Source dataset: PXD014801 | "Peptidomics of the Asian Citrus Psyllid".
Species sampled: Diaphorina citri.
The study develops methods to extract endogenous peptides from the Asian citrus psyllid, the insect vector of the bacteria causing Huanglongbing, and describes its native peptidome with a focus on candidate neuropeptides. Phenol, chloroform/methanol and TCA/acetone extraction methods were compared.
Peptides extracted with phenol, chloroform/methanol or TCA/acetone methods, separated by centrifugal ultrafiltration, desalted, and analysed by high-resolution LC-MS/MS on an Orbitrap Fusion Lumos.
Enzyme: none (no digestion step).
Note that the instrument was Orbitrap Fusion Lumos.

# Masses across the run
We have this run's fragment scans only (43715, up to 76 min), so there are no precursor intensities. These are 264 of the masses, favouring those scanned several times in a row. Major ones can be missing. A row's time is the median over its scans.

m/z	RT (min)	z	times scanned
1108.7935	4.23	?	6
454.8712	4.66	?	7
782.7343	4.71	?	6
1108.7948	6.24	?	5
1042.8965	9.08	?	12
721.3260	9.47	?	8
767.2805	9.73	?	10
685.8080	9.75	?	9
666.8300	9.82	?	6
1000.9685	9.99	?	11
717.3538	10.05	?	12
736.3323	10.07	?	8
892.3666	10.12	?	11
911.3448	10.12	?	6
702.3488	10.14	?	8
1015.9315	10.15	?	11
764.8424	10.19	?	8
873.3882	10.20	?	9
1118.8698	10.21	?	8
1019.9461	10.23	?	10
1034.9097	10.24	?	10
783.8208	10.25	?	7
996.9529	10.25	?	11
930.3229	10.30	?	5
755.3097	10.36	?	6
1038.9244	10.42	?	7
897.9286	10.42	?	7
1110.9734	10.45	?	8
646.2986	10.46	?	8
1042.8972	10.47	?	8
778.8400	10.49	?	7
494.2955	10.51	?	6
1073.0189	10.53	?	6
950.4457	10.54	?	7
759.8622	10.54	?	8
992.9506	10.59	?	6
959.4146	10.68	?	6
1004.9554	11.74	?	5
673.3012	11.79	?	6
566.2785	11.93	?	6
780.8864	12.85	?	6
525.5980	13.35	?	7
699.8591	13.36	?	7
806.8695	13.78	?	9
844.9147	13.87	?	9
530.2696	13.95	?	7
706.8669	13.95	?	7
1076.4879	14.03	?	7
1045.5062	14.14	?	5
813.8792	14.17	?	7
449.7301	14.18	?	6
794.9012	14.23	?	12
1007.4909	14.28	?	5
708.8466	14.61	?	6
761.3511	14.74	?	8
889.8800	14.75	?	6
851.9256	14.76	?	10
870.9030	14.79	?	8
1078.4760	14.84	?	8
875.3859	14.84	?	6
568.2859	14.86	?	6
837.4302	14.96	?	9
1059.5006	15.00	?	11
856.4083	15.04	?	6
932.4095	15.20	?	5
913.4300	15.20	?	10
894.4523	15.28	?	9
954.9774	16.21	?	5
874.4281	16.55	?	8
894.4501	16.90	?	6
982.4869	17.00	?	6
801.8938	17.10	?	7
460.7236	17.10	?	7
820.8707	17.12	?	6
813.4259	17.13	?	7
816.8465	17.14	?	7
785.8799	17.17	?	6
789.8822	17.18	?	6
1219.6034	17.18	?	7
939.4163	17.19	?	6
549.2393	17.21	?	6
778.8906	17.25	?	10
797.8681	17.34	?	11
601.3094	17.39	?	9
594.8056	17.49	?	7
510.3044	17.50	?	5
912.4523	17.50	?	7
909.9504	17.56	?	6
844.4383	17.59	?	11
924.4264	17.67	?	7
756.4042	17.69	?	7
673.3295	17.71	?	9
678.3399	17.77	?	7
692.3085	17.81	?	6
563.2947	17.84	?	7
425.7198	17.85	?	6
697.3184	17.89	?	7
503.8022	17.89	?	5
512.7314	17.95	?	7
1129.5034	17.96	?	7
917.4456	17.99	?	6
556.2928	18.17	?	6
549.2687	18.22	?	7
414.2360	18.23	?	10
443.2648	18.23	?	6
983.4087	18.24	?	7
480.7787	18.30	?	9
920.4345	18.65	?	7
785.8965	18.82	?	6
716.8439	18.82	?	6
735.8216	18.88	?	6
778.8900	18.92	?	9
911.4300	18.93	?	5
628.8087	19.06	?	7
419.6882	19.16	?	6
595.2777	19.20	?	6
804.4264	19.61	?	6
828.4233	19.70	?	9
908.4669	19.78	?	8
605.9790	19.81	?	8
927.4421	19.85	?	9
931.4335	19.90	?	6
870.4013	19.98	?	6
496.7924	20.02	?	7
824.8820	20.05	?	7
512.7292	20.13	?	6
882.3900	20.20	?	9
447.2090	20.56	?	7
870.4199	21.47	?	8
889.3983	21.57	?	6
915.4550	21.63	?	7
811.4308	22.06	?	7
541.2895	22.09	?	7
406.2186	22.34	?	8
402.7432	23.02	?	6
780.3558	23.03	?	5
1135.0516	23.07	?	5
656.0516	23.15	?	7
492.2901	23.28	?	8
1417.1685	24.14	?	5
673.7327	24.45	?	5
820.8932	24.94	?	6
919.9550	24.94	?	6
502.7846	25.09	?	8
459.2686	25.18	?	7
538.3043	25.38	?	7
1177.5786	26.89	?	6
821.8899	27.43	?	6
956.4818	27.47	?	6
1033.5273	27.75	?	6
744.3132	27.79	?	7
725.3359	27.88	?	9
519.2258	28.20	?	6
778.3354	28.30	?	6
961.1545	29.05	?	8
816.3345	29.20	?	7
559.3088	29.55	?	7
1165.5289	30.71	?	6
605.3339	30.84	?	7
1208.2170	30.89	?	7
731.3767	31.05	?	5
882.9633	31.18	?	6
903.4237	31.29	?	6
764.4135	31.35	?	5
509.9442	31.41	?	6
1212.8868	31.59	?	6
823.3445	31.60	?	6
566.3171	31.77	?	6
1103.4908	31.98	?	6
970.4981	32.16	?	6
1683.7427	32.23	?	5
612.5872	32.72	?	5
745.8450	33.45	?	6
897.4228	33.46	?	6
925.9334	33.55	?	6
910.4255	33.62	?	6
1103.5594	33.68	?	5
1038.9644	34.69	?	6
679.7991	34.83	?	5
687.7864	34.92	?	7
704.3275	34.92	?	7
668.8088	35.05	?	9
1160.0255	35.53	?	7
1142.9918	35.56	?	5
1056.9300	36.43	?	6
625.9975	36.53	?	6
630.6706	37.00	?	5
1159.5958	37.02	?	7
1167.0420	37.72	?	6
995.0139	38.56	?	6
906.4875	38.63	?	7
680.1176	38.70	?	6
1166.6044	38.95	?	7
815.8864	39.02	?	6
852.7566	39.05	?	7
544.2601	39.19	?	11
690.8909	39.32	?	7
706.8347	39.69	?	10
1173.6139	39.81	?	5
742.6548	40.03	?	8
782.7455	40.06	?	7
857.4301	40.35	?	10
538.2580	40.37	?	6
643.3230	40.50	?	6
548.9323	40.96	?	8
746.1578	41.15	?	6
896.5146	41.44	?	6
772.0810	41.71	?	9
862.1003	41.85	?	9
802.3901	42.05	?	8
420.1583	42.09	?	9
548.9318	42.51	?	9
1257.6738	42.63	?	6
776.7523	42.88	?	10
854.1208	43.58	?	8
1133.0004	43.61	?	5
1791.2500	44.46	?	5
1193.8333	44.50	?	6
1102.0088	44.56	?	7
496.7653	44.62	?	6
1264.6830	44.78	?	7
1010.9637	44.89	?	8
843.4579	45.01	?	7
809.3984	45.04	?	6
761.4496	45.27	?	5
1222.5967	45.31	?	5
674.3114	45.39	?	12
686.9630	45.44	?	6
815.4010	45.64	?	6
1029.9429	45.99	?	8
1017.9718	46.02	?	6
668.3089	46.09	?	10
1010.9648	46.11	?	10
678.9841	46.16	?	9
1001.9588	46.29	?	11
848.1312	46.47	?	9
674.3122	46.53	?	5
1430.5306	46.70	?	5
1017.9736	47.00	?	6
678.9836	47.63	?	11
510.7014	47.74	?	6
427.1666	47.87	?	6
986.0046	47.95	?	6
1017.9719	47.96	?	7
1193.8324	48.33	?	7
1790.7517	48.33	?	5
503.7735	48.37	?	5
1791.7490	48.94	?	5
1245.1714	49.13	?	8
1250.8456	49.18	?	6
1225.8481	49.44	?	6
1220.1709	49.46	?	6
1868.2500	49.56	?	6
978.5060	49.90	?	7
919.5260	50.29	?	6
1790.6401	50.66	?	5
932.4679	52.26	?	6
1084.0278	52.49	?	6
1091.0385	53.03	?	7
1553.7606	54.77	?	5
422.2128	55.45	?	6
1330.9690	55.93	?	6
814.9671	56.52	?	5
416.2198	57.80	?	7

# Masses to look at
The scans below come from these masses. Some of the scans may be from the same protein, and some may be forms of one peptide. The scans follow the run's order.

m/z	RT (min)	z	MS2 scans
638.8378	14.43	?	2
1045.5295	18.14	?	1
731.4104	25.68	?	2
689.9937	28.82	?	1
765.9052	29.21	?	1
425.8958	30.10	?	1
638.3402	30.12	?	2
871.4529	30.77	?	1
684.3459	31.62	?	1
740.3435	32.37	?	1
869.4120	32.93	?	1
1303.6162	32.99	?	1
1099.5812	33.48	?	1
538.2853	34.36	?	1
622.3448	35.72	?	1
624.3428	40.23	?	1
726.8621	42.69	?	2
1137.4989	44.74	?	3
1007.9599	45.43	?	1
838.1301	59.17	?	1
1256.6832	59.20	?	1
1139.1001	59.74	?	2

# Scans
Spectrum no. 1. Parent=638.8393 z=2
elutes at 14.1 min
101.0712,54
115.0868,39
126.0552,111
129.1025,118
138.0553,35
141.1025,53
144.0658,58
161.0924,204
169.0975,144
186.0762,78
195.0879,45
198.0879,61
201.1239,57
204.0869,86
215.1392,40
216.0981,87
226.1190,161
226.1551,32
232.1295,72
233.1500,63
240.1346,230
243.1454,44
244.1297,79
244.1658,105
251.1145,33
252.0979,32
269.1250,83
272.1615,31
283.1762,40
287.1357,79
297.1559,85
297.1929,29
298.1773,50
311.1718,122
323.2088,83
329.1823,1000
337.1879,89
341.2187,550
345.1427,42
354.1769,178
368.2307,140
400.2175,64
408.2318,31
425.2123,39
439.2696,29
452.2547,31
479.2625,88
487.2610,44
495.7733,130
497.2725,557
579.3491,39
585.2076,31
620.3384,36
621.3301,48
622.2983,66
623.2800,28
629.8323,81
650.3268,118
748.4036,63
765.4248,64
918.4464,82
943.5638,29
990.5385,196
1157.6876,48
Fragment ions:
ion	m/z
y2 +PK	244.1658
y3 +P	341.2187
y7	765.4248
y9 +PQ	990.5385
y9²⁺	495.7733
b2 +QS	216.0981
b3 +A	287.1357
y1-H2O	129.1025
y2-H2O	226.1551
y3-H2O	323.2088
y4-NH3	452.2547
y6-NH3	620.3384
y7-NH3	748.4036
y9-NH3²⁺	487.2610
b2-H2O	198.0879
b3-H2O	269.1250
b6-H2O	622.2983
b6-NH3	623.2800
b9-H2O	918.4464
a1	101.0712
precursor-H2O²⁺	629.8323
APQ internal	297.1559
PQQ internal	354.1769
APQQ internal	425.2123
PQQPAQ internal	650.3268
Call: QSAPQQPAQPPK
ID confidence: 90%
Could also be: n/a
From: Proteoglycan 4-like (LOC103524980, A0A3Q0INY9)

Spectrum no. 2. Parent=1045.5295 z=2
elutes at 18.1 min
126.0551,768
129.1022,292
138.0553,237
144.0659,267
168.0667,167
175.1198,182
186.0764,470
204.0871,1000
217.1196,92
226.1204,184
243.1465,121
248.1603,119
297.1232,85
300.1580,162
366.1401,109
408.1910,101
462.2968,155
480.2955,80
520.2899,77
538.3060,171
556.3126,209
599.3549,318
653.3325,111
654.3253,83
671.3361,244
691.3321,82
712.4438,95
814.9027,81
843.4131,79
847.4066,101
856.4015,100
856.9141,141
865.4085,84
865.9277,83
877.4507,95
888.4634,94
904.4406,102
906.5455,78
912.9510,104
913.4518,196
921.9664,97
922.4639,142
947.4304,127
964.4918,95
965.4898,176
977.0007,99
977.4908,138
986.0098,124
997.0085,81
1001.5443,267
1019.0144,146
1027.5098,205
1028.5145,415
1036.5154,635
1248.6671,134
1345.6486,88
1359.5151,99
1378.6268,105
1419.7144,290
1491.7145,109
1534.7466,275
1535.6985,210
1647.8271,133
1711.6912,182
Fragment ions:
ion	m/z
y2 +KT	248.1603
y4 +TI	462.2968
y5 +H	599.3549
y6 +I	712.4438
y12	1248.6671
y14 +GN	1419.7144
y15 +D	1534.7466
y16 +L	1647.8271
y17²⁺ +K	888.4634
b5	556.3126
b6 +D	671.3361
b14	1378.6268
b15 +I	1491.7145
b17²⁺ +HT	865.4085
b18²⁺ +I	921.9664
b19²⁺ +K	986.0098
y13-NH3	1345.6486
b3-H2O	297.1232
b5-H2O	538.3060
b6-H2O	653.3325
b6-NH3	654.3253
b17-H2O²⁺	856.4015
b18-H2O²⁺	912.9510
b18-NH3²⁺	913.4518
b19-H2O²⁺	977.0007
b19-NH3²⁺	977.4908
precursor-H2O²⁺	1036.5154
HTIK internal	480.2955
b18²⁺ isotope	922.4639
Call: EANKLDGNGNGNGHIHTIKT
ID confidence: 90%
Could also be: n/a
From: Neuropeptide CAP2b (A0A2U9PFP8)

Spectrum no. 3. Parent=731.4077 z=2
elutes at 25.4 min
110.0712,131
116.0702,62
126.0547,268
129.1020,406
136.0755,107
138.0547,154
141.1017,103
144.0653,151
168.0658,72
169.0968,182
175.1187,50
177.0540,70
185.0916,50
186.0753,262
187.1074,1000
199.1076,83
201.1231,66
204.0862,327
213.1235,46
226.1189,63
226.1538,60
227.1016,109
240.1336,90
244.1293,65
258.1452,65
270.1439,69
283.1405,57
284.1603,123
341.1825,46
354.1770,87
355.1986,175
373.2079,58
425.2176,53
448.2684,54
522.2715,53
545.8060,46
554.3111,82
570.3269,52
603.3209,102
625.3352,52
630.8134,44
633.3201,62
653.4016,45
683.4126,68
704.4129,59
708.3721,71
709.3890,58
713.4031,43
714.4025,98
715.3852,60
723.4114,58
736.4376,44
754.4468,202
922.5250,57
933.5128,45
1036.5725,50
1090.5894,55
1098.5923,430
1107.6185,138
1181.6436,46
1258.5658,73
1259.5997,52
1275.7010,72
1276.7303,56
Fragment ions:
ion	m/z
y2 +PA	187.1074
y3 +A	258.1452
y4 +P	355.1986
y8	708.3721
b2 +TP	199.1076
b3 +A	270.1439
b6 +TKA	570.3269
b7 +L	683.4126
b8 +A	754.4468
b10 +PA	922.5250
b11 +N	1036.5725
b12 +A	1107.6185
b12²⁺	554.3111
b14 +PA	1275.7010
y2-H2O	169.0968
y3-H2O	240.1336
b8-H2O	736.4376
b12-NH3	1090.5894
b12-NH3²⁺	545.8060
PAN internal	283.1405
APAN internal	354.1770
Call: TPATKALAPANAPAPA
ID confidence: 99%
Could also be: n/a
From: Proteoglycan 4-like (LOC103524980, A0A3Q0INY9)

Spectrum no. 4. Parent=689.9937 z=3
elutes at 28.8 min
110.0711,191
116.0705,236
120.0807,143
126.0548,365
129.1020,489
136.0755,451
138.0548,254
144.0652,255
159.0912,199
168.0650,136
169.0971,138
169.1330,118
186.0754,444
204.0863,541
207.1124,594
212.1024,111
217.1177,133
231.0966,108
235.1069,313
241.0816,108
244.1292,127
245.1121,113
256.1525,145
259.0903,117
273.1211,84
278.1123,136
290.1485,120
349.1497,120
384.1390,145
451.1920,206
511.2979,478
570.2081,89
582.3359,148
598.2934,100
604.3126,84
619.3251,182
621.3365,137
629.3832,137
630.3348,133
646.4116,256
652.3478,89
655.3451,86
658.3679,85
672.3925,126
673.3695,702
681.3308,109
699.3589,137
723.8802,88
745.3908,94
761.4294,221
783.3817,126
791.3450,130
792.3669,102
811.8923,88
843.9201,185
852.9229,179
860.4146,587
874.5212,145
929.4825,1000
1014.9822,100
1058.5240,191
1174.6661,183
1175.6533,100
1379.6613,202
Fragment ions:
ion	m/z
y5	511.2979
y5²⁺	256.1525
y6 +A	582.3359
y7 +Y	745.3908
y9 +PS	929.4825
y10 +E	1058.5240
y11²⁺ +H	598.2934
y13 +PS	1379.6613
y14²⁺ +W	783.3817
y15²⁺ +G	811.8923
y16²⁺ +P	860.4146
b2 +AY	235.1069
b3 +N	349.1497
y13-H2O²⁺	681.3308
a2	207.1124
PSHE internal	451.1920
H immonium	110.0711
Y immonium	136.0755
W immonium	159.0912
Call: AYNPGWPSHEPSYAPAAPR
ID confidence: 99%
Could also be: n/a
From: Serrate RNA effector molecule homolog (LOC108254592, A0A3Q0IMG8)

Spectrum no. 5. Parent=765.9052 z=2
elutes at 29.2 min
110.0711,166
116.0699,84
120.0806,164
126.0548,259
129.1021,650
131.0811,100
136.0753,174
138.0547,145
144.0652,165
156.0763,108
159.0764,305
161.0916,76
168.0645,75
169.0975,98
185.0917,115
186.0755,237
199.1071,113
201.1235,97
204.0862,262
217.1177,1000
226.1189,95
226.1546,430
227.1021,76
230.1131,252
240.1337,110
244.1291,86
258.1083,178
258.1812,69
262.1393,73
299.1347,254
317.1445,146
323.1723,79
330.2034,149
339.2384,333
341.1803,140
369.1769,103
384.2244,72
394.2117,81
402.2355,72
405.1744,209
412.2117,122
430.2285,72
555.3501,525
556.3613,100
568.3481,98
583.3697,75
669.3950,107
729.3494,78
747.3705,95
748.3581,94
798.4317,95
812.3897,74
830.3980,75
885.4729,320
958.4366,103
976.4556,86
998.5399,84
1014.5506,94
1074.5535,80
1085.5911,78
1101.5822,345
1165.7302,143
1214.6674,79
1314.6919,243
Fragment ions:
ion	m/z
y2 +PT	217.1177
y3 +L	330.2034
y5 +PK	555.3501
y9	1014.5506
y10 +S	1101.5822
y11 +L	1214.6674
b2 +SA	159.0764
b3 +A	230.1131
b4 +S	317.1445
b5 +L	430.2285
b10	976.4556
b13 +PKL	1314.6919
y2-H2O	199.1071
y7-NH3²⁺	384.2244
b4-H2O	299.1347
b5-H2O	412.2117
b8-H2O	729.3494
b9-H2O	830.3980
b10-H2O	958.4366
a2	131.0811
a5	402.2355
PKL internal	339.2384
Call: SAASLSETTQPKLPT
ID confidence: 99%
Could also be: n/a
From: Proteoglycan 4-like (LOC103524980, A0A3Q0INY9)

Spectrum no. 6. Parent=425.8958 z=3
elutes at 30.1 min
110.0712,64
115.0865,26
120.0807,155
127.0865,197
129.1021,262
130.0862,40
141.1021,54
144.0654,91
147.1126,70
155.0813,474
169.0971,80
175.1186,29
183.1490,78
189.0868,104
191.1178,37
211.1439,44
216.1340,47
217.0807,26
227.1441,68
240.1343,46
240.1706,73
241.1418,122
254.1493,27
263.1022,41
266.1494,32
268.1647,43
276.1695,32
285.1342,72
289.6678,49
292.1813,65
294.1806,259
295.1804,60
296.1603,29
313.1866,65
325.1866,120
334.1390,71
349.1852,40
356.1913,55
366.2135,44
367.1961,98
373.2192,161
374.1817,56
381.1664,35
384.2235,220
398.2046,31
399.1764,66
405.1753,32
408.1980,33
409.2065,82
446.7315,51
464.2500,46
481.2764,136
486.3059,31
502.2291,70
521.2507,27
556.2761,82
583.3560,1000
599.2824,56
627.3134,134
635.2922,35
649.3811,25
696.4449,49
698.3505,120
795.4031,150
Fragment ions:
ion	m/z
y1 +K	147.1126
y2 +F	294.1806
y3 +D	409.2065
y4 +F	556.2761
y5 +A	627.3134
y6 +A	698.3505
y7 +P	795.4031
y7²⁺	398.2046
y8²⁺ +P	446.7315
b2 +SK	216.1340
b3 +P	313.1866
b4 +A	384.2235
b5 +P	481.2764
b5²⁺	241.1418
b6²⁺ +P	289.6678
b7²⁺ +A	325.1866
y1-H2O	129.1021
y1-NH3	130.0862
y2-H2O	276.1695
b3-NH3	296.1603
b4-H2O	366.2135
b4-NH3	367.1961
b5-NH3	464.2500
PAA internal	240.1343
PAP internal	266.1494
AFD internal	334.1390
AAFD internal	405.1753
PAAFD internal	502.2291
PPAAFD internal	599.2824
F immonium	120.0807
Call: SKPAPPAAFDFK
ID confidence: 99%
Could also be: n/a
From: Proteoglycan 4-like (LOC103524980, A0A3Q0INY9)

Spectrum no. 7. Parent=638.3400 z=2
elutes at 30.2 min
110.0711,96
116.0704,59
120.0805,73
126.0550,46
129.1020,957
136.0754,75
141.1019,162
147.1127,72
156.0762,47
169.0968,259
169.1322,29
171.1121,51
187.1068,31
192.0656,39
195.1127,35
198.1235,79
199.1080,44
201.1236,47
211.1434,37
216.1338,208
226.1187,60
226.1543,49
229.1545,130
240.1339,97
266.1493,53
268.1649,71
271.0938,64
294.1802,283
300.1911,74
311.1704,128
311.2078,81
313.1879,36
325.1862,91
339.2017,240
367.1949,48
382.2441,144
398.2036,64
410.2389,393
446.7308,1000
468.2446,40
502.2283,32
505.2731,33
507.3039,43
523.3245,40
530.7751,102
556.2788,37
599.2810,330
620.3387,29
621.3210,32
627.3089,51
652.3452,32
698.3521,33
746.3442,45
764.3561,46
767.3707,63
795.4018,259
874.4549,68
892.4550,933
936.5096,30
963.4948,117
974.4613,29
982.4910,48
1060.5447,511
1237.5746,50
Same neutral mass as scan 6, in a different charge state and at about the same time. The peaks in common include scan 6's y1, y2, y4, y5, y6, y7, y7²⁺ and y8²⁺.
Fragment ions:
ion	m/z
y1 +K	147.1127
y2 +F	294.1802
y4 +FD	556.2788
y5 +A	627.3089
y6 +A	698.3521
y7 +P	795.4018
y7²⁺	398.2036
y8 +P	892.4550
y8²⁺	446.7308
y9 +A	963.4948
y10 +P	1060.5447
y10²⁺	530.7751
b2 +SK	216.1338
b3 +P	313.1879
b7²⁺	325.1862
b10 +AFD	982.4910
y1-H2O	129.1020
b2-H2O	198.1235
b2-NH3	199.1080
b4-NH3	367.1949
PA-CO internal	141.1019
PA internal	169.0968
PP internal	195.1127
KP internal	226.1543
PAA internal	240.1339
PAP internal	266.1493
PAAFD internal	502.2283
PAPPAA internal	505.2731
PPAAFD internal	599.2810
F immonium	120.0805
Call: SKPAPPAAFDFK
ID confidence: 99%
Could also be: n/a
From: Proteoglycan 4-like (LOC103524980, A0A3Q0INY9)

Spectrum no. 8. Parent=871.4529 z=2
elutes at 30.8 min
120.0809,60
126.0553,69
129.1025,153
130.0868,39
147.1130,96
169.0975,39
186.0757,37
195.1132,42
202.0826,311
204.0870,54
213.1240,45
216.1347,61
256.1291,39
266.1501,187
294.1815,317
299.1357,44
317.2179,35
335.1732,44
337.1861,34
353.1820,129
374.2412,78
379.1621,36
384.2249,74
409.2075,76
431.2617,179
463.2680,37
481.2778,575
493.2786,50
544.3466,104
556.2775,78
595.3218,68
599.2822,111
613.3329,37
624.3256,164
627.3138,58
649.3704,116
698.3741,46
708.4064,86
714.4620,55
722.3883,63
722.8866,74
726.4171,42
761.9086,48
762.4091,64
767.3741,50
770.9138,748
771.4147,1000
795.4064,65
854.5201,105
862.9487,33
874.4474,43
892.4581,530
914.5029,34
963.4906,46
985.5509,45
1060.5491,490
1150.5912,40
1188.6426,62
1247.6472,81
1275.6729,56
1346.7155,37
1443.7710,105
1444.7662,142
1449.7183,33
Compared with scan 6, the neutral mass is about 466.23 Da heavier. Shared peaks include scan 6's y1, y2, y3, y4, y5 and y7.
Fragment ions:
ion	m/z
y1 +K	147.1130
y2 +F	294.1815
y3 +D	409.2075
y4 +F	556.2775
y5 +A	627.3138
y7 +PA	795.4064
y8 +P	892.4581
y9 +A	963.4906
y10 +P	1060.5491
y11 +K	1188.6426
y12 +S	1275.6729
y13 +A	1346.7155
y14 +P	1443.7710
y14²⁺	722.3883
y15²⁺ +P	770.9138
b2 +SN	202.0826
b3 +P	299.1357
y1-H2O	129.1025
y1-NH3	130.0868
y8-H2O	874.4474
y15-H2O²⁺	761.9086
b4-NH3	379.1621
PA internal	169.0975
PP internal	195.1132
SK internal	216.1347
PAS internal	256.1291
PPA internal	266.1501
APPA internal	337.1861
PPAS internal	353.1820
PASK internal	384.2249
PPASK internal	481.2778
PPAAFD internal	599.2822
F immonium	120.0809
y14²⁺ isotope	722.8866
y15-H2O²⁺ isotope	762.4091
y15²⁺ isotope	771.4147
y14 isotope	1444.7662
Call: SNPPASKPAPPAAFDFK
ID confidence: 99%
Could also be: n/a
From: Proteoglycan 4-like (LOC103524980, A0A3Q0INY9)

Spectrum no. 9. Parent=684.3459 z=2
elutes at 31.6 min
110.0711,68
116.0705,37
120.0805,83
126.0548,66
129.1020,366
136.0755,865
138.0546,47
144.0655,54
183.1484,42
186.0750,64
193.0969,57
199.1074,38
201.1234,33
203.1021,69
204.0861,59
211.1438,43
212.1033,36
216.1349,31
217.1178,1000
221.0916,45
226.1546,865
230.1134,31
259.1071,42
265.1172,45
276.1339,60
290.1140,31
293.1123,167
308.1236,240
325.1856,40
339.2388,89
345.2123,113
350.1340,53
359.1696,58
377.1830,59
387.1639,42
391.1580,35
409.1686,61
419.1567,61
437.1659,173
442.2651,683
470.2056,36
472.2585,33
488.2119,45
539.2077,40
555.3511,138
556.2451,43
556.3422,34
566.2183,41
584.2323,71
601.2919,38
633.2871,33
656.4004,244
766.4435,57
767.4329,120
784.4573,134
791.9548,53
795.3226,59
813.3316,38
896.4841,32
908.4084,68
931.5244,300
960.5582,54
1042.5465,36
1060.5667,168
Fragment ions:
ion	m/z
y2 +PT	217.1178
y3 +K	345.2123
y4 +P	442.2651
y5 +L	555.3511
y6 +T	656.4004
y7 +Q	784.4573
y8 +F	931.5244
y9 +E	1060.5667
b3 +SGY	308.1236
b4 +E	437.1659
b5 +F	584.2323
y2-H2O	199.1074
y7-H2O	766.4435
y7-NH3	767.4329
y9-H2O	1042.5465
b3-H2O	290.1140
b4-H2O	419.1567
b5-H2O	566.2183
b7-H2O	795.3226
b8-H2O	908.4084
a4	409.1686
LP-CO internal	183.1484
GY-CO internal	193.0969
LP internal	211.1438
QT-H2O internal	212.1033
GY internal	221.0916
PK internal	226.1546
QT internal	230.1134
YE-CO internal	265.1172
FQ internal	276.1339
YE internal	293.1123
LPK internal	339.2388
GYE internal	350.1340
FQT-H2O internal	359.1696
FQT internal	377.1830
F immonium	120.0805
Y immonium	136.0755
Call: SGYEFQTLPKPT
ID confidence: 99%
Could also be: n/a
From: Pollen-specific leucine-rich repeat extensin-like protein 2 (LOC103505110, A0A3Q0IJE5)

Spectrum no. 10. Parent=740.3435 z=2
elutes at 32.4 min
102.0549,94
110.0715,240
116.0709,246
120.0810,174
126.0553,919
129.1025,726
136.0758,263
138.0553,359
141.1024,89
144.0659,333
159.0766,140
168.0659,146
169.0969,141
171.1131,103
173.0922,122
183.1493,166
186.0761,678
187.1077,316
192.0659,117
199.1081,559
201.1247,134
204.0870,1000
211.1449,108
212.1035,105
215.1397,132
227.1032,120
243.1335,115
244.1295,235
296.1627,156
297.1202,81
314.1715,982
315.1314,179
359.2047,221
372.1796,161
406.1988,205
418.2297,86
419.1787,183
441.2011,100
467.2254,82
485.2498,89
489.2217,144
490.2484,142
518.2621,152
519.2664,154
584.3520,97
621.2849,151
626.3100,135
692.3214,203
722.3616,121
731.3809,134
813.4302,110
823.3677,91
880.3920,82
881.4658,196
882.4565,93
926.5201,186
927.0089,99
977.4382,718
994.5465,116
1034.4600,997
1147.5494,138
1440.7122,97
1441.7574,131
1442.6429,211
Fragment ions:
ion	m/z
y3 +PSR	359.2047
y4 +M	490.2484
y5 +M	621.2849
y6 +A	692.3214
y7 +M	823.3677
y8 +G	880.3920
y9 +P	977.4382
y9²⁺	489.2217
y10 +G	1034.4600
y11 +L	1147.5494
b2 +TG	159.0766
b4-H2O	315.1314
GPG internal	212.1035
Call: TGSSLGPGMAMMPSR
ID confidence: 99%
Could also be: n/a
From: Mitochondrial import receptor subunit TOM22 homolog (LOC103515945, A0A1S3DCP7)

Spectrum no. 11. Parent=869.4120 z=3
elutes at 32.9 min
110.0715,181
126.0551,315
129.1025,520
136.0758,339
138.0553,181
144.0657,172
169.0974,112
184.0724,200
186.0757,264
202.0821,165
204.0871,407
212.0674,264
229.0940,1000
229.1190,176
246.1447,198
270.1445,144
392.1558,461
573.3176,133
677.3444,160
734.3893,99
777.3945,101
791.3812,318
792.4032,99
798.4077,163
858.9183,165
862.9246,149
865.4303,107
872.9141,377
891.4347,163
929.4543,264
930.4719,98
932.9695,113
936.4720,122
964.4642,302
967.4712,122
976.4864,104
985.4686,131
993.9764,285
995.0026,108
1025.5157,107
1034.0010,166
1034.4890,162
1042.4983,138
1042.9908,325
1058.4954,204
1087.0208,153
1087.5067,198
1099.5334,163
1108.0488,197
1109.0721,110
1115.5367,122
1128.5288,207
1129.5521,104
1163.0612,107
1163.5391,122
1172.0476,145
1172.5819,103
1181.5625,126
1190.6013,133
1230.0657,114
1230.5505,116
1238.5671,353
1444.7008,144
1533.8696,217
Fragment ions:
ion	m/z
y2 +NL	246.1447
y20²⁺	1108.0488
b2 +NN	229.0940
b3 +Y	392.1558
b8	964.4642
b13	1444.7008
b14²⁺ +H	791.3812
b15²⁺ +Y	872.9141
b16²⁺ +I	929.4543
b17²⁺ +E	993.9764
b18²⁺ +E	1058.4954
y2-NH3	229.1190
y20-NH3²⁺	1099.5334
b2-NH3	212.0674
b17-NH3²⁺	985.4686
b20-H2O²⁺	1128.5288
b21-H2O²⁺	1172.0476
a8	936.4720
SN-H2O internal	184.0724
SN internal	202.0821
PGYRV internal	573.3176
H immonium	110.0715
Y immonium	136.0758
Call: NNYPGYRVPPGTQHYIEEGTSNL
ID confidence: 99%
Could also be: n/a
From: Pollen-specific leucine-rich repeat extensin-like protein 2 (LOC103505110, A0A3Q0IJE5)

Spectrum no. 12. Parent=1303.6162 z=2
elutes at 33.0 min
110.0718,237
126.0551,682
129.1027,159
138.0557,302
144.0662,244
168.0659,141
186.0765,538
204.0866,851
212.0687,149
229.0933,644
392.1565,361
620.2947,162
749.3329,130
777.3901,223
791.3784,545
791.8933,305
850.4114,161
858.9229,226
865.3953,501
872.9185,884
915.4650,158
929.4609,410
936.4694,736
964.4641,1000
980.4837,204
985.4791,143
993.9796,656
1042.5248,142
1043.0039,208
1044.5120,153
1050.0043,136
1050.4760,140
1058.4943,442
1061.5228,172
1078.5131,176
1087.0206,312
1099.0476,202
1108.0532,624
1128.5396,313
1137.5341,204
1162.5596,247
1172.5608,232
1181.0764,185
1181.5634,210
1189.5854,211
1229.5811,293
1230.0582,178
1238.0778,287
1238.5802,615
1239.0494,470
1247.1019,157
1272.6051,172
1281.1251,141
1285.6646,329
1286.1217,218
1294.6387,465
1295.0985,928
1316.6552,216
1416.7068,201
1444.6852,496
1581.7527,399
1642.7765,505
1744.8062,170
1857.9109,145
Same neutral mass as scan 11, in a different charge state and at about the same time. The peaks in common include scan 11's b8, b13, b14²⁺, b15²⁺, b16²⁺, b17²⁺, b18²⁺ and y20²⁺.
Fragment ions:
ion	m/z
y6	620.2947
y7 +E	749.3329
y10 +HYI	1162.5596
y15	1642.7765
y20²⁺	1108.0532
y21²⁺ +Y	1189.5854
b2 +NN	229.0933
b3 +Y	392.1565
b7	865.3953
b8 +V	964.4641
b9 +P	1061.5228
b12 +PGT	1316.6552
b13 +Q	1444.6852
b14 +H	1581.7527
b14²⁺	791.3784
b15 +Y	1744.8062
b15²⁺	872.9185
b16 +I	1857.9109
b16²⁺	929.4609
b17²⁺ +E	993.9796
b18²⁺ +E	1058.4943
b19²⁺ +G	1087.0206
b20²⁺ +T	1137.5341
b22²⁺ +SN	1238.0778
y11-H2O	1272.6051
y20-H2O²⁺	1099.0476
y21-NH3²⁺	1181.0764
b2-NH3	212.0687
b17-NH3²⁺	985.4791
b18-NH3²⁺	1050.0043
b19-NH3²⁺	1078.5131
b20-H2O²⁺	1128.5396
b22-NH3²⁺	1229.5811
a8	936.4694
a13	1416.7068
precursor-NH3²⁺	1295.0985
H immonium	110.0718
b22²⁺ isotope	1238.5802
Call: NNYPGYRVPPGTQHYIEEGTSNL
ID confidence: 99%
Could also be: n/a
From: Pollen-specific leucine-rich repeat extensin-like protein 2 (LOC103505110, A0A3Q0IJE5)

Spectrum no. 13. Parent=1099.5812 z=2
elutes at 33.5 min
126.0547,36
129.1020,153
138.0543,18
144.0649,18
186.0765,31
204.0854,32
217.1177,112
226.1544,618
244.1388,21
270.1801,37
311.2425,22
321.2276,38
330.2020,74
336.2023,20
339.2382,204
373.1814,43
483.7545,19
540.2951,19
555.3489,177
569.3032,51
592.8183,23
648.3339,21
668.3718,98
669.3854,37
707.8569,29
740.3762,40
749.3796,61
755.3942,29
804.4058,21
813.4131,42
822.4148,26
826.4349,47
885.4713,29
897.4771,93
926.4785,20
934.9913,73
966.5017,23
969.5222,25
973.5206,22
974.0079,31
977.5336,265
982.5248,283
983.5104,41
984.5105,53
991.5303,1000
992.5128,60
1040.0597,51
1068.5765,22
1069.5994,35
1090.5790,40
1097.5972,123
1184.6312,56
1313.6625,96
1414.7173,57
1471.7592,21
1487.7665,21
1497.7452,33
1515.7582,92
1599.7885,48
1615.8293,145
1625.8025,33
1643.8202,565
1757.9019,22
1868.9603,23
Against scan 5, this peptide measures about 667.35 Da heavier. Recurring here: scan 5's y2, y3 and y5. Moved by the same mass: that scan's b2 to 826.4349 (b8 here), b3 to 897.4771 (b9 here), b4 to 984.5105 (b10 here), b5 to 1097.5972 (b11 here), b10 to 1643.8202 (b16 here).
Fragment ions:
ion	m/z
y2 +PT	217.1177
y3 +L	330.2020
y5 +PK	555.3489
b2 +SR	244.1388
b3 +E	373.1814
b5 +PV	569.3032
b6 +V	668.3718
b7 +S	755.3942
b8 +A	826.4349
b9 +A	897.4771
b10 +S	984.5105
b11 +L	1097.5972
b12 +S	1184.6312
b12²⁺	592.8183
b13 +E	1313.6625
b14 +T	1414.7173
b14²⁺	707.8569
b15 +T	1515.7582
b16 +Q	1643.8202
b16²⁺	822.4148
b18 +PK	1868.9603
b18²⁺	934.9913
b19²⁺ +L	991.5303
b20²⁺ +P	1040.0597
b10-H2O	966.5017
b10-H2O²⁺	483.7545
b11-H2O²⁺	540.2951
b13-H2O²⁺	648.3339
b15-H2O	1497.7452
b15-H2O²⁺	749.3796
b16-H2O	1625.8025
b16-H2O²⁺	813.4131
b18-NH3²⁺	926.4785
b19-H2O²⁺	982.5248
a11	1069.5994
a15	1487.7665
a16	1615.8293
precursor-H2O²⁺	1090.5790
PK internal	226.1544
PKL internal	339.2382
Call: SREPVVSAASLSETTQPKLPT
ID confidence: 99%
Could also be: n/a
From: Proteoglycan 4-like (LOC103524980, A0A3Q0INY9)

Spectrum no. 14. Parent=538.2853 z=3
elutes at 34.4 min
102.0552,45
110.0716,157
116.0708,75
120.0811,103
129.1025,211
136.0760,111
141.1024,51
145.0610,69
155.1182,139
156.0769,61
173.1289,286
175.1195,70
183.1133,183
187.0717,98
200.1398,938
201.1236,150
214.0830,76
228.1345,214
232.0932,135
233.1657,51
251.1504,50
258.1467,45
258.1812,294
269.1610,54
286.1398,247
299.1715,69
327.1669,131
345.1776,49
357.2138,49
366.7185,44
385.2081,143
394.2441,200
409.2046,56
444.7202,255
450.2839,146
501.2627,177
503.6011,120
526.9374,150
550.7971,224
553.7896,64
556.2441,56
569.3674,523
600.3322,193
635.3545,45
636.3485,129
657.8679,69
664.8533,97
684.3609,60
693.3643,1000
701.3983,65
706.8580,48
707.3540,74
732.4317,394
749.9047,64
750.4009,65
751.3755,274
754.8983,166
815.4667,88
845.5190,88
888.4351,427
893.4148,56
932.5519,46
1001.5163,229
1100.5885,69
Fragment ions:
ion	m/z
y1 +R	175.1195
y3 +KF	450.2839
y5 +AD	636.3485
y6 +D	751.3755
y7 +H	888.4351
y7²⁺	444.7202
y8 +I	1001.5163
y8²⁺	501.2627
y9 +V	1100.5885
y9²⁺	550.7971
y10²⁺ +V	600.3322
y11²⁺ +E	664.8533
y12²⁺ +G	693.3643
y13²⁺ +L	749.9047
b2 +NL	228.1345
y12-H2O²⁺	684.3609
a2	200.1398
GE internal	187.0717
IH internal	251.1504
GEV internal	286.1398
GEVV internal	385.2081
E immonium	102.0552
H immonium	110.0716
F immonium	120.0811
y13²⁺ isotope	750.4009
Call: NLGEVVIHDADKFR
ID confidence: 99%
Could also be: n/a
From: Proteoglycan 4-like (LOC103524980, A0A3Q0INY9)

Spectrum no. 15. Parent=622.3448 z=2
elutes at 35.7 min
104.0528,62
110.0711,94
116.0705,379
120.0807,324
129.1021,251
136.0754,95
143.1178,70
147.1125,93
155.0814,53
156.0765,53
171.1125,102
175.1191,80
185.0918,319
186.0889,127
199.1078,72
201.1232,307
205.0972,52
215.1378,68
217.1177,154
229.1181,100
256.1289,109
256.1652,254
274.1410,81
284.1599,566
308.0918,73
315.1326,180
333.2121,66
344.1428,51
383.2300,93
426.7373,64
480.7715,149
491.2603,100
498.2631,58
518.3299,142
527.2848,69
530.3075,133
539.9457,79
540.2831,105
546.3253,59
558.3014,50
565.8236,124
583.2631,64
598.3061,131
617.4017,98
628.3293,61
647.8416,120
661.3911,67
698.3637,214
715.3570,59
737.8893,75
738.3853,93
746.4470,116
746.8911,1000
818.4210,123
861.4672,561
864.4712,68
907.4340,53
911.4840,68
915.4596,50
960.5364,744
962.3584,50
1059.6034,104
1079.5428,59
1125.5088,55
Fragment ions:
ion	m/z
y1 +K	147.1125
y3 +SV	333.2121
y5 +GK	518.3299
y6 +V	617.4017
y7 +E	746.4470
y8 +D	861.4672
y9 +V	960.5364
y9²⁺	480.7715
y10 +V	1059.6034
y10²⁺	530.3075
y11²⁺ +A	565.8236
b2 +[Acetyl]-AA	185.0918
b3 +V	284.1599
b4 +V	383.2300
b9	911.4840
y1-H2O	129.1021
a3	256.1652
VDE internal	344.1428
Call: [Acetyl]-AAVVDEVGKSVK
ID confidence: 90%
Could also be: n/a
From: Methionine aminopeptidase 2 (LOC103511642, A0A3Q0IY27)

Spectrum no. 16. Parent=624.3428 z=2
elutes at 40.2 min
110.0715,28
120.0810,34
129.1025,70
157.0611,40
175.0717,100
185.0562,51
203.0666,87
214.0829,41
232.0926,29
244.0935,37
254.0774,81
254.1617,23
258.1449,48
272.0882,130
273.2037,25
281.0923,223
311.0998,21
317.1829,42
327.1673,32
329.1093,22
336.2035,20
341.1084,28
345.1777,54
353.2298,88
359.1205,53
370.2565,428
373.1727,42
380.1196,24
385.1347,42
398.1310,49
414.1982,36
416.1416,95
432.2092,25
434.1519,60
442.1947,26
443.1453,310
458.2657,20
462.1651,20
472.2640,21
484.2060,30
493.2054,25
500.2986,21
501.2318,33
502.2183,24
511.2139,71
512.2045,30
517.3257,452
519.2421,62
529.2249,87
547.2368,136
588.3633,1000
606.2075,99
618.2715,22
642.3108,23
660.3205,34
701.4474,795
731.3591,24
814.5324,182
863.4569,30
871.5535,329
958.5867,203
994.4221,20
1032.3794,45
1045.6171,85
Fragment ions:
ion	m/z
y2 +RV-[Amidated]	273.2037
y3 +P	370.2565
y4 +F	517.3257
y5 +A	588.3633
y6 +I	701.4474
y7 +L	814.5324
y8 +G	871.5535
y9 +S	958.5867
y10 +S	1045.6171
b2 +DS	203.0666
b5 +SSG	434.1519
b6 +L	547.2368
b7 +I	660.3205
b8 +A	731.3591
y3-NH3	353.2298
y4-NH3	500.2986
b2-H2O	185.0562
b3-H2O	272.0882
b4-H2O	359.1205
b5-H2O	416.1416
b6-H2O	529.2249
b7-H2O	642.3108
a2	175.0717
a6	519.2421
SSG-H2O internal	214.0829
SSG internal	232.0926
PR internal	254.1617
SGL internal	258.1449
SSGL internal	345.1777
AFPR internal	472.2640
F immonium	120.0810
Call: DSSSGLIAFPRV-[Amidated]
ID confidence: 99%
Could also be: n/a
From: Neuropeptide CAP2b (A0A2U9PFP8)

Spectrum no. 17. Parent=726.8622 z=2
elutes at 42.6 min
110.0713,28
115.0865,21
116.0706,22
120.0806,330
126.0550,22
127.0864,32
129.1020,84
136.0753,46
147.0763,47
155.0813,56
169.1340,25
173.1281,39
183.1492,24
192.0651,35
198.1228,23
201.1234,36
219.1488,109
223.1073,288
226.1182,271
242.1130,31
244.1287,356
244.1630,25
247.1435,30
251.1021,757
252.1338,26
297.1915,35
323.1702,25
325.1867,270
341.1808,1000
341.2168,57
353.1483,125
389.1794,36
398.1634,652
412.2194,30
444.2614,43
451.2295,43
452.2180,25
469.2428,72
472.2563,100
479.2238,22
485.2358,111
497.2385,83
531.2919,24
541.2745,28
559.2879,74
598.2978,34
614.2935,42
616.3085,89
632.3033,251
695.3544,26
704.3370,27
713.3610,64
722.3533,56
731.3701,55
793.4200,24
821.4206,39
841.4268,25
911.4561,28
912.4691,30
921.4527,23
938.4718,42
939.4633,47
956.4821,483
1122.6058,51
Fragment ions:
ion	m/z
y1 +Q	147.0763
y2 +P	244.1287
y3 +P	341.1808
y5 +SG	485.2358
y6 +F	632.3033
y7 +V	731.3701
y9 +PQ	956.4821
b2 +SY	251.1021
b4 +FV	497.2385
b6 +PQ	722.3533
b7 +V	821.4206
y2-H2O	226.1182
y3-H2O	323.1702
y6-H2O	614.2935
y7-H2O	713.3610
y8-H2O	841.4268
y9-H2O	938.4718
y9-NH3	939.4633
b4-H2O	479.2238
b6-H2O	704.3370
a2	223.1073
a4	469.2428
a7	793.4200
GP-CO internal	127.0864
GP internal	155.0813
FV-CO internal	219.1488
SGP internal	242.1130
FV internal	247.1435
GPP internal	252.1338
VPQ internal	325.1867
FSGP internal	389.1794
FVPQ internal	472.2563
PQVFS internal	559.2879
PQVFSG internal	616.3085
F immonium	120.0806
Y immonium	136.0753
Call: SYFVPQVFSGPPQ
ID confidence: 99%
Could also be: n/a
From: Proteoglycan 4-like (LOC103524980, A0A3Q0INY9)

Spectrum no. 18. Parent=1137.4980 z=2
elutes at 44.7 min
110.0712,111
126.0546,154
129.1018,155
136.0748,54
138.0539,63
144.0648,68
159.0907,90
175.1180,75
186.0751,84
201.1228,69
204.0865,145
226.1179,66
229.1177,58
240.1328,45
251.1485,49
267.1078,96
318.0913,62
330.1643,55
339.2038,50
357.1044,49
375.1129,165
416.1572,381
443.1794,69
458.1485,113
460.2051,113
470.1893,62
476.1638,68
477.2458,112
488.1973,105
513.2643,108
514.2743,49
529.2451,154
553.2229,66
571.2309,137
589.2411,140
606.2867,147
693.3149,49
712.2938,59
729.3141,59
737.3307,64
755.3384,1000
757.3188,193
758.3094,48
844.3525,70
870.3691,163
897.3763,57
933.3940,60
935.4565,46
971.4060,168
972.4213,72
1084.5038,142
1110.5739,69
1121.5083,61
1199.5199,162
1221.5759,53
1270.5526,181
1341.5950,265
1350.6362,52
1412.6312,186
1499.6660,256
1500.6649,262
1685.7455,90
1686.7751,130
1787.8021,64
Fragment ions:
ion	m/z
y3 +HEM	416.1572
y4 +L	529.2451
y6 +PE	755.3384
y7 +D	870.3691
y8 +T	971.4060
y9 +L	1084.5038
y10 +D	1199.5199
y11 +A	1270.5526
y12 +A	1341.5950
y13 +A	1412.6312
y14 +S	1499.6660
y15 +W	1685.7455
b4	375.1129
b5 +L	488.1973
b6 +T	589.2411
b9 +WSA	933.3940
y6-H2O	737.3307
b4-H2O	357.1044
b5-H2O	470.1893
b6-H2O	571.2309
b7-H2O	757.3188
b8-H2O	844.3525
a5	460.2051
DL-CO internal	201.1228
DL internal	229.1177
LH internal	251.1485
HE internal	267.1078
SDD internal	318.0913
DLT internal	330.1643
TDPE internal	443.1794
PELH internal	477.2458
PELHE internal	606.2867
H immonium	110.0712
W immonium	159.0907
y14 isotope	1500.6649
Call: GSDDLTWSAAADLTDPELHEM
ID confidence: 99%
Could also be: n/a
From: Neuropeptide CAP2b (A0A2U9PFP8)

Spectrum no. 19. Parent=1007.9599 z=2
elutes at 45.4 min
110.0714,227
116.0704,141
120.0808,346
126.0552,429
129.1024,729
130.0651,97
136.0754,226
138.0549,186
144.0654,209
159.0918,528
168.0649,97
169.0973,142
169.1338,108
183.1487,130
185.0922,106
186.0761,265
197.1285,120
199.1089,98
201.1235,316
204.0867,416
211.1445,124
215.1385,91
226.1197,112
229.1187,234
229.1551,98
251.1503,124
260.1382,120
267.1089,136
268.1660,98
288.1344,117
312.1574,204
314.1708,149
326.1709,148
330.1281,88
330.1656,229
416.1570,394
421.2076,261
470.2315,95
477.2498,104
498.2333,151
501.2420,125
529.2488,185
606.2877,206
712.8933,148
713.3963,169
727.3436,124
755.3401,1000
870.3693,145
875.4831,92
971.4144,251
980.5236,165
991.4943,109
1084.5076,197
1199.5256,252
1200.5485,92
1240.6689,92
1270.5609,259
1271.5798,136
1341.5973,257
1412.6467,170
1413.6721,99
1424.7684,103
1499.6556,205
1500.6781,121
Compared with scan 18, the neutral mass is about 259.08 Da lighter. Recurring here: scan 18's y7, y8, y9, y10, y11, y12, y13 and y14. Shifted by that mass: that scan's b5 to 229.1187 (b2 here), b6 to 330.1656 (b3 here).
Fragment ions:
ion	m/z
y3 +HEM	416.1570
y4 +L	529.2488
y6 +PE	755.3401
y7 +D	870.3693
y8 +T	971.4144
y9 +L	1084.5076
y10 +D	1199.5256
y11 +A	1270.5609
y12 +A	1341.5973
y13 +A	1412.6467
y14 +S	1499.6556
b2 +DL	229.1187
b3 +T	330.1656
b3-H2O	312.1574
b4-H2O	498.2333
b7-H2O	727.3436
a2	201.1235
LT-H2O internal	197.1285
LT internal	215.1385
LH internal	251.1503
TW-CO internal	260.1382
HE internal	267.1089
TW internal	288.1344
PELHE internal	606.2877
H immonium	110.0714
W immonium	159.0918
Call: DLTWSAAADLTDPELHEM
ID confidence: 99%
Could also be: n/a
From: Neuropeptide CAP2b (A0A2U9PFP8)

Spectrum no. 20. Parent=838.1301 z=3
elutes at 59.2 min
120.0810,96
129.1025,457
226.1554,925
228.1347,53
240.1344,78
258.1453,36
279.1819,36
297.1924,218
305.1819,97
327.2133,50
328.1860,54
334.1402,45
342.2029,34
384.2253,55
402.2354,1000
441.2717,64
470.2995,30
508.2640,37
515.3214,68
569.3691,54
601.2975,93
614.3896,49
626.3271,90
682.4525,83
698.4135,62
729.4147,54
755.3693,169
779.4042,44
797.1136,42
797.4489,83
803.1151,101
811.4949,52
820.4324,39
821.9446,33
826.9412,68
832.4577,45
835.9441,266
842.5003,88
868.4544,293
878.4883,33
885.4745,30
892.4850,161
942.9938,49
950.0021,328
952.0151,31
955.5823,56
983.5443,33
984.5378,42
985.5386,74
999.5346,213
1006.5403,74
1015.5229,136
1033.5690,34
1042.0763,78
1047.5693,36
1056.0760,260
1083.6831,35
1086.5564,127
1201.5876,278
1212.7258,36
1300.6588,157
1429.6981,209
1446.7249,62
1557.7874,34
Fragment ions:
ion	m/z
y3 +KAS	305.1819
y4 +P	402.2354
y5 +I	515.3214
y6 +V	614.3896
y7 +D	729.4147
y8 +L	842.5003
y9 +I	955.5823
y10 +K	1083.6831
y11 +E	1212.7258
b3 +AVR	327.2133
b6 +SPD	626.3271
b7 +E	755.3693
b8 +I	868.4544
b9 +F	1015.5229
b9²⁺	508.2640
b10 +A	1086.5564
b11 +D	1201.5876
b11²⁺	601.2975
b12 +V	1300.6588
b13 +E	1429.6981
b14 +K	1557.7874
b14²⁺	779.4042
b15²⁺ +I	835.9441
b16²⁺ +L	892.4850
b17²⁺ +D	950.0021
b18²⁺ +V	999.5346
b19²⁺ +I	1056.0760
y4-H2O	384.2253
b15-H2O²⁺	826.9412
b19-NH3²⁺	1047.5693
precursor-NH3³⁺	832.4577
PK internal	226.1554
EK-H2O internal	240.1344
EK internal	258.1453
PKA internal	297.1924
LDV internal	328.1860
FAD internal	334.1402
ILD internal	342.2029
ILDV internal	441.2717
VEKI internal	470.2995
F immonium	120.0810
Call: AVRSPDEIFADVEKILDVIPKAS
ID confidence: 99%
Could also be: n/a
From: Adenylate kinase isoenzyme 1-like (LOC103520645, A0A1S3DKY6)

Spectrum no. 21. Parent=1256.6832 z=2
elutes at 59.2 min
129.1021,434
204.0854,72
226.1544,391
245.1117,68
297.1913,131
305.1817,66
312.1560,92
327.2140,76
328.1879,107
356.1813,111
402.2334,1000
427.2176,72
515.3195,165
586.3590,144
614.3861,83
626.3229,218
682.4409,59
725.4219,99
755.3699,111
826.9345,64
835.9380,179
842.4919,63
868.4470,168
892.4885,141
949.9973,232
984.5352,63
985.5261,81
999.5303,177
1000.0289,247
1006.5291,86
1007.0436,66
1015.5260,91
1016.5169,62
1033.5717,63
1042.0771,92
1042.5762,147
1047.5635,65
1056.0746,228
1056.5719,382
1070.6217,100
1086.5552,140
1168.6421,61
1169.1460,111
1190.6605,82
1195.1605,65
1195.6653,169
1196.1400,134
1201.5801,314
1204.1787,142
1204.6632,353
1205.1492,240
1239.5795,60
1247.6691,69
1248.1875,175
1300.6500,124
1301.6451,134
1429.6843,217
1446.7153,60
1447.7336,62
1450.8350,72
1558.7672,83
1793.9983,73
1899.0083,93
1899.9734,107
Same neutral mass as scan 20, in a different charge state and at about the same time. Recurring here: that scan's b17²⁺, b18²⁺, b19²⁺, y3, y4, y5, y6 and y8.
Fragment ions:
ion	m/z
y3 +KAS	305.1817
y4 +P	402.2334
y5 +I	515.3195
y6 +V	614.3861
y8 +LD	842.4919
b3 +AVR	327.2140
b6 +SPD	626.3229
b7 +E	755.3699
b8 +I	868.4470
b9 +F	1015.5260
b10 +A	1086.5552
b11 +D	1201.5801
b12 +V	1300.6500
b13 +E	1429.6843
b15²⁺ +KI	835.9380
b16²⁺ +L	892.4885
b17 +D	1899.0083
b17²⁺	949.9973
b18²⁺ +V	999.5303
b19²⁺ +I	1056.0746
b21²⁺ +PK	1168.6421
b22²⁺ +A	1204.1787
b15-H2O²⁺	826.9345
b19-NH3²⁺	1047.5635
b22-H2O²⁺	1195.1605
b22-NH3²⁺	1195.6653
precursor-H2O²⁺	1247.6691
precursor-NH3²⁺	1248.1875
PK internal	226.1544
PKA internal	297.1913
LDV internal	328.1879
b18²⁺ isotope	1000.0289
b19²⁺ isotope	1056.5719
b21²⁺ isotope	1169.1460
b12 isotope	1301.6451
Call: AVRSPDEIFADVEKILDVIPKAS
ID confidence: 99%
Could also be: n/a
From: Adenylate kinase isoenzyme 1-like (LOC103520645, A0A1S3DKY6)

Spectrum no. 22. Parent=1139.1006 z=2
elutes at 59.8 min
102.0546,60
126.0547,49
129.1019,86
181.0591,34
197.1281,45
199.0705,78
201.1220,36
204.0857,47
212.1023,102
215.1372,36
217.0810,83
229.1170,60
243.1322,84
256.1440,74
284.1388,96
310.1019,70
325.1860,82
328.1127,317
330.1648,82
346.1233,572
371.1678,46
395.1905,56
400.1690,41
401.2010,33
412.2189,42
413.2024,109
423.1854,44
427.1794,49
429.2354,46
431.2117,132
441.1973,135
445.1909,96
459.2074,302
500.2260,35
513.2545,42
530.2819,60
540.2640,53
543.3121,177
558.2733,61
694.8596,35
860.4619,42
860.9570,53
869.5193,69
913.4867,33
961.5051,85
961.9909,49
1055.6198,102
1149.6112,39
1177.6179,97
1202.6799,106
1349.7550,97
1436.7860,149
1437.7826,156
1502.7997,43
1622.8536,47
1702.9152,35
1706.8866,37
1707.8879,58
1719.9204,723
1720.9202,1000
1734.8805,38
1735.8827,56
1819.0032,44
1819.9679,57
Fragment ions:
ion	m/z
y5	543.3121
y8 +RGL	869.5193
y10 +SV	1055.6198
y11 +F	1202.6799
y12 +F	1349.7550
y13 +S	1436.7860
y14 +W	1622.8536
y15 +P	1719.9204
y15²⁺	860.4619
b2 +ES	217.0810
b3 +E	346.1233
b4 +I	459.2074
b5 +V	558.2733
b15	1734.8805
y2-H2O	201.1220
y4-NH3	429.2354
b2-H2O	199.0705
b3-H2O	328.1127
b4-H2O	441.1973
b5-H2O	540.2640
a1	102.0546
a4	431.2117
a5	530.2819
a15	1706.8866
VP internal	197.1281
PN internal	212.1023
EI-CO internal	215.1372
EI internal	243.1322
PW-CO internal	256.1440
PW internal	284.1388
LPN internal	325.1860
SEI internal	330.1648
PWS internal	371.1678
PNLS internal	412.2189
y15²⁺ isotope	860.9570
y13 isotope	1437.7826
a15 isotope	1707.8879
y15 isotope	1720.9202
b15 isotope	1735.8827
Call: ESEIVPWSFFSVRGLPNLSL
ID confidence: 99%
Could also be: n/a
From: Neuropeptide CAP2b (A0A2U9PFP8)

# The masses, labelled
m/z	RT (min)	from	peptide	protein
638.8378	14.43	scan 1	QSAPQQPAQPPK	Proteoglycan 4-like (A0A3Q0INY9)
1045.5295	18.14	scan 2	EANKLDGNGNGNGHIHTIKT	Neuropeptide CAP2b (A0A2U9PFP8)
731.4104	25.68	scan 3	TPATKALAPANAPAPA	Proteoglycan 4-like (A0A3Q0INY9)
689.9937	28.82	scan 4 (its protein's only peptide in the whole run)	AYNPGWPSHEPSYAPAAPR	Serrate RNA effector molecule homolog (A0A3Q0IMG8) (rests on one peptide)
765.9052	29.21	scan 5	SAASLSETTQPKLPT	Proteoglycan 4-like (A0A3Q0INY9)
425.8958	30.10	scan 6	SKPAPPAAFDFK	Proteoglycan 4-like (A0A3Q0INY9)
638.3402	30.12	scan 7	SKPAPPAAFDFK	Proteoglycan 4-like (A0A3Q0INY9)
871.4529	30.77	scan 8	SNPPASKPAPPAAFDFK	Proteoglycan 4-like (A0A3Q0INY9)
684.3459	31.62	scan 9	SGYEFQTLPKPT	Pollen-specific leucine-rich repeat extensin-like protein 2 (A0A3Q0IJE5)
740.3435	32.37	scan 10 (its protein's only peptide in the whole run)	TGSSLGPGMAMMPSR	Mitochondrial import receptor subunit TOM22 homolog (A0A1S3DCP7) (rests on one peptide)
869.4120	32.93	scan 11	NNYPGYRVPPGTQHYIEEGTSNL	Pollen-specific leucine-rich repeat extensin-like protein 2 (A0A3Q0IJE5)
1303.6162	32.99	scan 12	NNYPGYRVPPGTQHYIEEGTSNL	Pollen-specific leucine-rich repeat extensin-like protein 2 (A0A3Q0IJE5)
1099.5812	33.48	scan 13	SREPVVSAASLSETTQPKLPT	Proteoglycan 4-like (A0A3Q0INY9)
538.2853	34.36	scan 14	NLGEVVIHDADKFR	Proteoglycan 4-like (A0A3Q0INY9)
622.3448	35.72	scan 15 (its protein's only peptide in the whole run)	[Acetyl]-AAVVDEVGKSVK	Methionine aminopeptidase 2 (A0A3Q0IY27) (rests on one peptide)
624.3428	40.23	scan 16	DSSSGLIAFPRV-[Amidated]	Neuropeptide CAP2b (A0A2U9PFP8)
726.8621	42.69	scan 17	SYFVPQVFSGPPQ	Proteoglycan 4-like (A0A3Q0INY9)
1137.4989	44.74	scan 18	GSDDLTWSAAADLTDPELHEM	Neuropeptide CAP2b (A0A2U9PFP8)
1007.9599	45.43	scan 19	DLTWSAAADLTDPELHEM	Neuropeptide CAP2b (A0A2U9PFP8)
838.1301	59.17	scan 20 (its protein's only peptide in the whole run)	AVRSPDEIFADVEKILDVIPKAS	Adenylate kinase isoenzyme 1-like (A0A1S3DKY6) (rests on one peptide)
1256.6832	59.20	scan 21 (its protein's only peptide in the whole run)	AVRSPDEIFADVEKILDVIPKAS	Adenylate kinase isoenzyme 1-like (A0A1S3DKY6) (rests on one peptide)
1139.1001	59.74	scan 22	ESEIVPWSFFSVRGLPNLSL	Neuropeptide CAP2b (A0A2U9PFP8)

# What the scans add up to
- Scans 1, 3, 5, 6, 7, 8, 13, 14 and 17: 8 peptides of Proteoglycan 4-like (LOC103524980, A0A3Q0INY9). These scans cover residues 104-116, 216-248, 403-418, 426-442 and 446-459 of its 533 residues.
- Scans 2, 16, 18, 19 and 22: 5 peptides of Neuropeptide CAP2b (A0A2U9PFP8). These scans cover residues 32-51, 54-65, 68-88 and 130-149 of its 189 residues.
- Scans 9, 11 and 12: 2 peptides of Pollen-specific leucine-rich repeat extensin-like protein 2 (LOC103505110, A0A3Q0IJE5). These scans cover residues 28-39 and 174-196 of its 196 residues.